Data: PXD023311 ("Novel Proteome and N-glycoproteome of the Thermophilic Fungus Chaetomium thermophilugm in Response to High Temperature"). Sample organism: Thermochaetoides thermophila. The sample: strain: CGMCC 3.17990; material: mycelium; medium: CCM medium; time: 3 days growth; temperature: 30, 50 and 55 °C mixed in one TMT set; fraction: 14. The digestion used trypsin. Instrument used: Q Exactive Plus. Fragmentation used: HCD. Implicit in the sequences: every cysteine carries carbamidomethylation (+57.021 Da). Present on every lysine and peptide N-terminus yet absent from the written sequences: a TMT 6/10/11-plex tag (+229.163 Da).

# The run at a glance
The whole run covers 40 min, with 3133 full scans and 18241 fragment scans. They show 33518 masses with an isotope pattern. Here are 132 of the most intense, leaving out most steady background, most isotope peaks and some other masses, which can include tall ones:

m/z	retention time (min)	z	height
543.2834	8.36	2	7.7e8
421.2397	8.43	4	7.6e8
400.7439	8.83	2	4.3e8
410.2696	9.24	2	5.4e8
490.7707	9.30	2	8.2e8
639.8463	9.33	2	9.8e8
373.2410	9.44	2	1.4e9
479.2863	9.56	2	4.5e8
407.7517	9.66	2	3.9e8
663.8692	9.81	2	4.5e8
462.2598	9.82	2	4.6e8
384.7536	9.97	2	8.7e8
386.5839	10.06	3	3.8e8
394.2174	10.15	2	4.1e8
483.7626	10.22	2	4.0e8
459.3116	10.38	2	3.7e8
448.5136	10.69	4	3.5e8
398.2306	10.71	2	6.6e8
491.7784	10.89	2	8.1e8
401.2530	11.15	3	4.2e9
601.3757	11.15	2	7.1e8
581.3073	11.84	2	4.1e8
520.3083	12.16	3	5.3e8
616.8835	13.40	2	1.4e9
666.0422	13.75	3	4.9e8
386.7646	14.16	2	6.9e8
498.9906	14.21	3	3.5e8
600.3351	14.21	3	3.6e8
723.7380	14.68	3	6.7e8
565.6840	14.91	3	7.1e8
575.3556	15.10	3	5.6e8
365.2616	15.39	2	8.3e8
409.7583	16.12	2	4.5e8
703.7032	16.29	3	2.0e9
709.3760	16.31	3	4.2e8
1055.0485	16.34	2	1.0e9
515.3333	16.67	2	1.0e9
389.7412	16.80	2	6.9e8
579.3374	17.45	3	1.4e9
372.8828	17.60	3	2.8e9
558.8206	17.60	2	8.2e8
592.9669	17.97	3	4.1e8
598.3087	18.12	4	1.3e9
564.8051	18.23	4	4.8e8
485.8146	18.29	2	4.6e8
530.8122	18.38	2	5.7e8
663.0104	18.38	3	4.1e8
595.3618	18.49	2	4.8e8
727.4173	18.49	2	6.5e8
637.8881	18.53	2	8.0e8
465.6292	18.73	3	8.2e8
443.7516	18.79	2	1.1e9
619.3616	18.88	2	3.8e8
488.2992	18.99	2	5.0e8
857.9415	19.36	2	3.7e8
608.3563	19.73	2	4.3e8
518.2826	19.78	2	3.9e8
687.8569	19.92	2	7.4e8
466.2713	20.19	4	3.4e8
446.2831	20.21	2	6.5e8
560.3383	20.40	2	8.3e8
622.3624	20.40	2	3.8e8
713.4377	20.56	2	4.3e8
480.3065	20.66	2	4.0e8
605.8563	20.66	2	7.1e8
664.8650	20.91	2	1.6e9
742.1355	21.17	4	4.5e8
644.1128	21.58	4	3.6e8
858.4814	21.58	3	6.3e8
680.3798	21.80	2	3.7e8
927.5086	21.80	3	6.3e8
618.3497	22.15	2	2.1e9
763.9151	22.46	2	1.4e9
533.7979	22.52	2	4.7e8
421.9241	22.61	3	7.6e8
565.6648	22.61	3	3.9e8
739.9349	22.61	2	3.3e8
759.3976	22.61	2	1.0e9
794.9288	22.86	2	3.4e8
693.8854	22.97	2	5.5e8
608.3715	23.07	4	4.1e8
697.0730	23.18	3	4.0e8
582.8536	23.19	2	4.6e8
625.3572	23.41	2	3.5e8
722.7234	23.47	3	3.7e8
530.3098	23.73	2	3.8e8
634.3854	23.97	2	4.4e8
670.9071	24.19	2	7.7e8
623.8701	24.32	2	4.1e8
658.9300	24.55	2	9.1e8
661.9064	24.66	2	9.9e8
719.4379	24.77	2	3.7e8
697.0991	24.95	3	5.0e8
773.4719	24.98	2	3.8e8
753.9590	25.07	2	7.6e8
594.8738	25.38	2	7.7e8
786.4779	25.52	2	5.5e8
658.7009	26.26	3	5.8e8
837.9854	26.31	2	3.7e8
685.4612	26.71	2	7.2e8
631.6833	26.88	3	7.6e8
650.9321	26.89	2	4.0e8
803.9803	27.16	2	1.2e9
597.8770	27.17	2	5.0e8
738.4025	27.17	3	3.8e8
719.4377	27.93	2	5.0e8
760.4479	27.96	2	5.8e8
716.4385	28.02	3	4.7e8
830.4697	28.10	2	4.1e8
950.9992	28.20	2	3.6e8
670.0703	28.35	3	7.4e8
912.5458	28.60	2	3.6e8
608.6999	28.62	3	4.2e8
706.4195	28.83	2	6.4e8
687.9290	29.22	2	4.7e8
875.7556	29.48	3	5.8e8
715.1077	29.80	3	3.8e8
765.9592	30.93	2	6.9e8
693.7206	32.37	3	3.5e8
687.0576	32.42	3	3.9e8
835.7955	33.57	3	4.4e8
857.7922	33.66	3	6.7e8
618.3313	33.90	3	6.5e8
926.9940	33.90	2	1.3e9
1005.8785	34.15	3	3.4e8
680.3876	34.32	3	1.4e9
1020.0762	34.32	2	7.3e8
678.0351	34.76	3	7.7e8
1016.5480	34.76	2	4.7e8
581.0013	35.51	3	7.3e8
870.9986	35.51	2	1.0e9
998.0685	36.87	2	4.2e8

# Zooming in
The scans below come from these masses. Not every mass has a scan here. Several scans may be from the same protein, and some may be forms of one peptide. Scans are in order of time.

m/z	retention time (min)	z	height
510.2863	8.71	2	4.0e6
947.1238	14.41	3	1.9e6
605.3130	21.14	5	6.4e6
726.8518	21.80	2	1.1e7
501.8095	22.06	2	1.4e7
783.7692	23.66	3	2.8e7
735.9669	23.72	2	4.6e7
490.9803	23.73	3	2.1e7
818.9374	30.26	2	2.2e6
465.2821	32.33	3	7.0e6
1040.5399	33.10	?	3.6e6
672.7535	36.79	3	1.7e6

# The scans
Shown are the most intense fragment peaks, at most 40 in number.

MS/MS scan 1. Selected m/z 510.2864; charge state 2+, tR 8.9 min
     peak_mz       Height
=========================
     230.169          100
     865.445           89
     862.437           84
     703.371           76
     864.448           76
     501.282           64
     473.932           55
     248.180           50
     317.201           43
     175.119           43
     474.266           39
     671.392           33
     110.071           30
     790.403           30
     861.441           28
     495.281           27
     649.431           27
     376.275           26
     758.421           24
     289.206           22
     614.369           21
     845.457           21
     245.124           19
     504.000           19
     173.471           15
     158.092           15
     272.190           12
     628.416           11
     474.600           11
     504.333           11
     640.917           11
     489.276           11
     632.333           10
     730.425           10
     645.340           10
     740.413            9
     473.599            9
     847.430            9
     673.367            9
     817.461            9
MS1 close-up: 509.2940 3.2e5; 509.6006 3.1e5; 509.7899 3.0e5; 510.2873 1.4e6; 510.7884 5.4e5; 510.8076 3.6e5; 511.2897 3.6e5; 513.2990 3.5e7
Assigned peaks: 175.119 (y1 +R); 703.371 (y7); 317.201 (b1 +S); 501.282 (b3 +PS); 614.369 (b4 +L); 671.392 (b5 +G); 758.421 (b6 +S); 845.457 (b7 +S); 158.092 (y1-17); 245.124 (y2-17); 740.413 (b6-18); 289.206 (a1); 730.425 (a6); 817.461 (a7); 230.169 (cleaved tag)
Best match: SPSLGSSR
Confidence: 0.99
From: Putative GTPase-activating protein (CTHT_0070910, G0SFI1, Chaetomium thermophilum)

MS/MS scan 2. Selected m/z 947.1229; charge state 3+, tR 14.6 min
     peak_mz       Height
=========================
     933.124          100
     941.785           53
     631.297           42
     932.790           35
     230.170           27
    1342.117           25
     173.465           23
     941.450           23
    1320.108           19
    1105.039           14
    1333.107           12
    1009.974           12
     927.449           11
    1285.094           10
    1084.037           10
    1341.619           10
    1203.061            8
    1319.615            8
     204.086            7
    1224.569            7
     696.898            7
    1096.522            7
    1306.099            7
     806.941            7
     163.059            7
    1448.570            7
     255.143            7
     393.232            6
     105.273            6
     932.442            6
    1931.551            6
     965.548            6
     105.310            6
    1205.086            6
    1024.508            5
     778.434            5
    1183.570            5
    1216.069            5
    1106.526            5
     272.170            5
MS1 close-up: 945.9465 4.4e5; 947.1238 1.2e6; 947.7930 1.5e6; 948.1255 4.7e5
Assigned peaks: nothing assigned
Best match: unknown

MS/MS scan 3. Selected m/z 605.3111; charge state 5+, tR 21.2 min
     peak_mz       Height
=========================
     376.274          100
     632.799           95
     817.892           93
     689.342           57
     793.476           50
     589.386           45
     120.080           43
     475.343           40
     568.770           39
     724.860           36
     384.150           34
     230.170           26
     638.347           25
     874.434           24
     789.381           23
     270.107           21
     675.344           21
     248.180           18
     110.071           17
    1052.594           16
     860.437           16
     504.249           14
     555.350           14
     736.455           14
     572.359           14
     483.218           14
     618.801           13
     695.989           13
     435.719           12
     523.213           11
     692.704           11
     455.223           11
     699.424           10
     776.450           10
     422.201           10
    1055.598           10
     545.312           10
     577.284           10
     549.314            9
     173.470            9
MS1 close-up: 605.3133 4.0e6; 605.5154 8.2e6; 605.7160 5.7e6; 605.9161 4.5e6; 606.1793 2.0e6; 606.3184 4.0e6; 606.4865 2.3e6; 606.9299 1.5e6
Assigned peaks: nothing assigned
Best match: unassigned

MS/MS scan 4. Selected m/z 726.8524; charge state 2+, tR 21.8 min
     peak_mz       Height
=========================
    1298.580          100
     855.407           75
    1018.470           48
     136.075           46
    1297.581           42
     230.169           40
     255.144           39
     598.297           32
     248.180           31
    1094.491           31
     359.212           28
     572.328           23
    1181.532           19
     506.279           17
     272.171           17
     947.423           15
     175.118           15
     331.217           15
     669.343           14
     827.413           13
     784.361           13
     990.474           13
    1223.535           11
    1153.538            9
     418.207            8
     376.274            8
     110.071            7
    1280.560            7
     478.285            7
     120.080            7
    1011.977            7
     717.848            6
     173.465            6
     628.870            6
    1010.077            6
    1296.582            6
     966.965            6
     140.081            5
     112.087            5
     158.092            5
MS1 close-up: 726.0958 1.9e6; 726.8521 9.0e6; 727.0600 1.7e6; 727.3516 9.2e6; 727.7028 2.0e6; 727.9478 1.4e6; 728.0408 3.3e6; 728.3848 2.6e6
Assigned peaks: 175.118 (y1 +R); 272.171 (y2 +P); 598.297 (y4 +YY); 784.361 (y6 +GE); 947.423 (y7 +Y); 1094.491 (y8 +F); 359.212 (b1 +E); 506.279 (b2 +F); 669.343 (b3 +Y); 855.407 (b5 +GE); 1018.470 (b6 +Y); 1181.532 (b7 +Y); 158.092 (y1-17); 255.144 (y2-17); 418.207 (y3-17); 331.217 (a1); 478.285 (a2); 827.413 (a5); 990.474 (a6); 1153.538 (a7); 717.848 (precursor-18^2); 112.087 (Imm-R-17); 120.080 (Imm-F); 136.075 (Imm-Y); 230.169 (cleaved tag)
Best match: EFYGEYYPR
Confidence: 0.99
From: Isoamyl alcohol oxidase-like protein (CTHT_0064240, G0SEM1, Chaetomium thermophilum)

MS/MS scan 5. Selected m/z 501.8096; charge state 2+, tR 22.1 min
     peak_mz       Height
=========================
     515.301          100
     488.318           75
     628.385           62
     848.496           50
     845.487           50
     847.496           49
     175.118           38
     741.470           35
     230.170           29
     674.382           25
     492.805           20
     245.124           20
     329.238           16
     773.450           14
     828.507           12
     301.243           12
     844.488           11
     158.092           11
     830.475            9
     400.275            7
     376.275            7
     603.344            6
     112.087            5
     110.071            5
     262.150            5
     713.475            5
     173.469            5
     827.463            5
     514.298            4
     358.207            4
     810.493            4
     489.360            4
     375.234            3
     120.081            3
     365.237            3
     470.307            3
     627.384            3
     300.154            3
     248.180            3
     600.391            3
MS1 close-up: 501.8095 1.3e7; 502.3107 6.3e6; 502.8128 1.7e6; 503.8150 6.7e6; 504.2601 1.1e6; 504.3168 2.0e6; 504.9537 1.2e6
Assigned peaks: 175.118 (y1 +R); 262.150 (y2 +S); 375.234 (y3 +L); 488.318 (y4 +L); 603.344 (y5 +D); 674.382 (y6 +A); 329.238 (b1 +V); 400.275 (b2 +A); 515.301 (b3 +D); 628.385 (b4 +L); 741.470 (b5 +L); 828.507 (b6 +S); 158.092 (y1-17); 245.124 (y2-17); 358.207 (y3-17); 470.307 (y4-18); 810.493 (b6-18); 301.243 (a1); 600.391 (a4); 713.475 (a5); 492.805 (precursor-18^2); 300.154 (int(ADL)); 112.087 (Imm-R-17); 230.170 (cleaved tag)
Best match: VADLLSR
Confidence: 0.99
From: Small conjugating protein ligase-like protein (CTHT_0057760, G0SCM5, Chaetomium thermophilum)

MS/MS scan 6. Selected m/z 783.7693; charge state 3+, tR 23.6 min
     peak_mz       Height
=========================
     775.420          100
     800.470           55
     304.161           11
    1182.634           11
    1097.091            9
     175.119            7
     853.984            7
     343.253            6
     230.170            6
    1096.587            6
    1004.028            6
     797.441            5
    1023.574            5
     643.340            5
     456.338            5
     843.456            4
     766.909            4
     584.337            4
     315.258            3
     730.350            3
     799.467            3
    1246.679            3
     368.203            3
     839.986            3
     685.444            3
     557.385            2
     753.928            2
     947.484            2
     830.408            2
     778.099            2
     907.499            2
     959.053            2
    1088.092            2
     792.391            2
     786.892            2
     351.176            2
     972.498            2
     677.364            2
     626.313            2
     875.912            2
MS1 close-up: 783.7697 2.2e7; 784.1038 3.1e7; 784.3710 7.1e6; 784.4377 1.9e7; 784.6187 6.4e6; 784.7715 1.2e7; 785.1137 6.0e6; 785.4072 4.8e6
Assigned peaks: 175.119 (y1 +R); 304.161 (y2 +E); 643.340 (y5 +PIE); 843.456 (y7 +SI); 972.498 (y8 +E); 1182.634 (y10 +PL); 775.420 (y13^2 +PNR); 947.484 (y16^2 +TQD); 1004.028 (y17^2 +L); 343.253 (b1 +I); 456.338 (b2 +L); 557.385 (b3 +T); 685.444 (b4 +Q); 800.470 (b5 +D); 584.337 (b8^2 +PNR); 753.928 (b11^2 +PLE); 797.441 (b12^2 +S); 853.984 (b13^2 +I); 959.053 (b15^2 +PI); 1023.574 (b16^2 +E); 1088.092 (b17^2 +E); 626.313 (y5-17); 766.909 (y13-17^2); 315.258 (a1); 778.099 (precursor-17^3); 368.203 (int(PNR)); 230.170 (cleaved tag)
Best match: ILTQDPNRPLESIPIEER
Confidence: 0.99
From: N(6)-L-threonylcarbamoyladenine synthase (CTHT_0059790, G0SEV0, Chaetomium thermophilum)

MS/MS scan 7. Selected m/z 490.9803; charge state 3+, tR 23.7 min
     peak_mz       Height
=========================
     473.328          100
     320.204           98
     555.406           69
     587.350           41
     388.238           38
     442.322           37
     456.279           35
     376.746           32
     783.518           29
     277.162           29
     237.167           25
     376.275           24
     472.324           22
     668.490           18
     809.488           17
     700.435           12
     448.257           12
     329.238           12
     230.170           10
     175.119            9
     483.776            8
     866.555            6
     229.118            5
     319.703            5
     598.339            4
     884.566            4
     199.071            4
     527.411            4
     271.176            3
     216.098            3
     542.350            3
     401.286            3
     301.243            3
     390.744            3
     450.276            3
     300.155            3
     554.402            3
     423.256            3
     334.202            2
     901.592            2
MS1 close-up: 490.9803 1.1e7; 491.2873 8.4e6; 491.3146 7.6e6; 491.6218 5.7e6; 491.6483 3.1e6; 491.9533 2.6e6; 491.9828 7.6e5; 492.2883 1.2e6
Assigned peaks: 376.275 (y1 +K); 473.328 (y2 +P); 237.167 (y2^2); 329.238 (b1 +V); 442.322 (b2 +I); 555.406 (b3 +I); 668.490 (b4 +I); 783.518 (b5 +D); 884.566 (b6 +T); 866.555 (b6-18); 301.243 (a1); 527.411 (a3); 216.098 (int(TN)); 229.118 (int(ID)); 230.170 (cleaved tag)
Best match: VIIIDTNPK
Confidence: 0.99
From: Mitochondrial import inner membrane translocase subunit TIM50 (CTHT_0074700, G0SI68, Chaetomium thermophilum)

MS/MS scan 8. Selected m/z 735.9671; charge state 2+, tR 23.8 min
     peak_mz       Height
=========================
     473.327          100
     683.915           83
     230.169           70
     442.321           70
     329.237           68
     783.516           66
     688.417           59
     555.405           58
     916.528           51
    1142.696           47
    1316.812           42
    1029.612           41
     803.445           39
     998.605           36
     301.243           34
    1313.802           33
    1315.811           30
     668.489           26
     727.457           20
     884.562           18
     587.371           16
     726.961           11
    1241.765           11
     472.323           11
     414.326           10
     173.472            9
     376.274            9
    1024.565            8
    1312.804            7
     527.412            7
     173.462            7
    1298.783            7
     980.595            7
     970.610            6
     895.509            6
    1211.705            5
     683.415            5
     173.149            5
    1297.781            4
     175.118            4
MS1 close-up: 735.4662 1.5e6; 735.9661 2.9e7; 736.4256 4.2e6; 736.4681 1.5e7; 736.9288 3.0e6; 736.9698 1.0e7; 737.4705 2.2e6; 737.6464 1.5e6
Same neutral mass as scan 7, in a different charge state and at about the same time. The peaks in common include scan 7's b1, b2, b3, b4, b5, b6, y1 and y2.
Assigned peaks: 376.274 (y1 +K); 473.327 (y2 +P); 587.371 (y3 +N); 688.417 (y4 +T); 803.445 (y5 +D); 916.528 (y6 +I); 1029.612 (y7 +I); 1142.696 (y8 +I); 329.237 (b1 +V); 442.321 (b2 +I); 555.405 (b3 +I); 668.489 (b4 +I); 783.516 (b5 +D); 884.562 (b6 +T); 998.605 (b7 +N); 980.595 (b7-18); 301.243 (a1); 414.326 (a2); 527.412 (a3); 970.610 (a7); 726.961 (precursor-18^2); 727.457 (precursor-17^2); 230.169 (cleaved tag)
Best match: VIIIDTNPK
Confidence: 0.99
From: Mitochondrial import inner membrane translocase subunit TIM50 (CTHT_0074700, G0SI68, Chaetomium thermophilum)

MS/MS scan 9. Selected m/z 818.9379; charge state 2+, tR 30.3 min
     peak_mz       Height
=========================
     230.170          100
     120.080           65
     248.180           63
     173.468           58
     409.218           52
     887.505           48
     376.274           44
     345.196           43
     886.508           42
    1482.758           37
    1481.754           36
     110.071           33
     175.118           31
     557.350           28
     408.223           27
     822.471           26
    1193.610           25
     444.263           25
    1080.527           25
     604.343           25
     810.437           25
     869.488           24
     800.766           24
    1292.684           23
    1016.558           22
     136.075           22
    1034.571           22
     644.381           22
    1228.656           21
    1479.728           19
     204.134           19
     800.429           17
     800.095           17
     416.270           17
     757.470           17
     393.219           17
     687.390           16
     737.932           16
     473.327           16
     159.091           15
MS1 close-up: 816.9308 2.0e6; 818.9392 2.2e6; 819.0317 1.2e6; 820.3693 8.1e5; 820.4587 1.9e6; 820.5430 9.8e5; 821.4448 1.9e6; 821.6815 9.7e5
Assigned peaks: 175.118 (y1 +R); 409.218 (y3 +SF); 1080.527 (y9); 1193.610 (y10 +L); 1292.684 (y11 +V); 345.196 (b1 +D); 444.263 (b2 +V); 557.350 (b3 +L); 644.381 (b4 +S); 757.470 (b5 +L); 886.508 (b6 +E); 1228.656 (b9 +LND); 416.270 (a2); 810.437 (precursor-17^2); 120.080 (Imm-F); 230.170 (cleaved tag); 887.505 (b6+i)
Best match: DVLSLELNDSFR
Confidence: 0.99
From: Small conjugating protein ligase-like protein (CTHT_0057760, G0SCM5, Chaetomium thermophilum)

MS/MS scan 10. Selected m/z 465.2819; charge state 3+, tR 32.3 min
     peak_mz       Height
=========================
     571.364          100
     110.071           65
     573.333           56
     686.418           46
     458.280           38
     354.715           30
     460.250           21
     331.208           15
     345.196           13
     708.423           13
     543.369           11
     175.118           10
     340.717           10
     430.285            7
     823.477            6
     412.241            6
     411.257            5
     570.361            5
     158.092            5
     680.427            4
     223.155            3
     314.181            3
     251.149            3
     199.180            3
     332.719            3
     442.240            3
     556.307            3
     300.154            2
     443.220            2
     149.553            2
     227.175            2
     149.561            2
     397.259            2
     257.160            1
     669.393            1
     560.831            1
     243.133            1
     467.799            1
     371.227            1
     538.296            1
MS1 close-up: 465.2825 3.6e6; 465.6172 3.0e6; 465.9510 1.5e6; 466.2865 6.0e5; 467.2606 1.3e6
Assigned peaks: 175.118 (y1 +R); 331.208 (y3 +GV); 460.250 (y4 +E); 573.333 (y5 +L); 686.418 (y6 +L); 823.477 (y7 +H); 412.241 (y7^2); 345.196 (b1 +D); 458.280 (b2 +L); 571.364 (b3 +L); 708.423 (b4 +H); 354.715 (b4^2); 411.257 (b5^2 +L); 467.799 (b6^2 +L); 560.831 (b8^2 +EG); 158.092 (y1-17); 257.160 (y2-17); 314.181 (y3-17); 442.240 (y4-18); 443.220 (y4-17); 556.307 (y5-17); 669.393 (y6-17); 430.285 (a2); 543.369 (a3); 680.427 (a4); 199.180 (int(LL-28)); 223.155 (int(LH-28)); 227.175 (int(LL)); 243.133 (int(LE)); 251.149 (int(LH)); 300.154 (int(LEG)); 110.071 (Imm-H)
Best match: DLLHLLEGVR
Confidence: 0.99
From: Small conjugating protein ligase-like protein (CTHT_0057760, G0SCM5, Chaetomium thermophilum)

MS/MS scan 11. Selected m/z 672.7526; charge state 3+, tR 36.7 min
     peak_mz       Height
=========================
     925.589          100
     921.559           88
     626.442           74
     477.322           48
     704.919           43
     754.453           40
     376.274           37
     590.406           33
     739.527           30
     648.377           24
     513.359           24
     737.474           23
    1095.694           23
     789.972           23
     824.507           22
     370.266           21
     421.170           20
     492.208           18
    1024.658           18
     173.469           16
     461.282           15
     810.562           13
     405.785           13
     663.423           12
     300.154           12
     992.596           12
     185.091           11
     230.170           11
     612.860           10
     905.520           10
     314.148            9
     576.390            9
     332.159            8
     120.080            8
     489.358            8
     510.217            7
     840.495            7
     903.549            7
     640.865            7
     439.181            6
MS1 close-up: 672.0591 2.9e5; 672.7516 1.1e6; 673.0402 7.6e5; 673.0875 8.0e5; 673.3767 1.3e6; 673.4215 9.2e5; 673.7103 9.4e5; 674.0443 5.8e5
Assigned peaks: 376.274 (y1 +K); 477.322 (y2 +T); 590.406 (y3 +L); 737.474 (y4 +F); 824.507 (y5 +S); 921.559 (y6 +P); 461.282 (y6^2); 992.596 (y7 +A); 513.359 (b3 +ALV); 626.442 (b4 +L); 739.527 (b5 +L); 810.562 (b6 +A); 925.589 (b7 +D); 1024.658 (b8 +V); 1095.694 (b9 +A); 903.549 (y6-18); 185.091 (int(PS)); 300.154 (int(LAD)); 314.148 (int(PSF-18)); 332.159 (int(PSF)); 120.080 (Imm-F); 230.170 (cleaved tag)
Best match: ALVLLADVAPSFLTK
Confidence: 0.99
From: Protein BTN (CTHT_0000920, G0RYX5, Chaetomium thermophilum)

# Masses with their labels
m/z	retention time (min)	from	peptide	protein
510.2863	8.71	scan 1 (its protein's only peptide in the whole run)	SPSLGSSR	Putative GTPase-activating protein (G0SFI1) (rests on one peptide)
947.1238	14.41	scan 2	unlabelled	-
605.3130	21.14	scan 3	unlabelled	-
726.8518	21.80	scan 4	EFYGEYYPR	Isoamyl alcohol oxidase-like protein (G0SEM1)
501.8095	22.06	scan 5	VADLLSR	Small conjugating protein ligase-like protein (G0SCM5)
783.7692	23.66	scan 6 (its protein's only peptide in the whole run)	ILTQDPNRPLESIPIEER	N(6)-L-threonylcarbamoyladenine synthase (G0SEV0) (rests on one peptide)
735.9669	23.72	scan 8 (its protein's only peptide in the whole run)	VIIIDTNPK	Mitochondrial import inner membrane translocase subunit TIM50 (G0SI68) (rests on one peptide)
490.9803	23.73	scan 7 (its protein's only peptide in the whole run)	VIIIDTNPK	Mitochondrial import inner membrane translocase subunit TIM50 (G0SI68) (rests on one peptide)
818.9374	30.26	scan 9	DVLSLELNDSFR	Small conjugating protein ligase-like protein (G0SCM5)
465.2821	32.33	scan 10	DLLHLLEGVR	Small conjugating protein ligase-like protein (G0SCM5)
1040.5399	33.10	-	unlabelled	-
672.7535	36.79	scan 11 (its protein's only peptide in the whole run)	ALVLLADVAPSFLTK	Protein BTN (G0RYX5) (rests on one peptide)

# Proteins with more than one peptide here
- Scans 5, 9 and 10: 3 peptides of Small conjugating protein ligase-like protein (CTHT_0057760, G0SCM5, Chaetomium thermophilum). These scans cover residues 158-167, 286-297 and 338-344 of its 806 residues.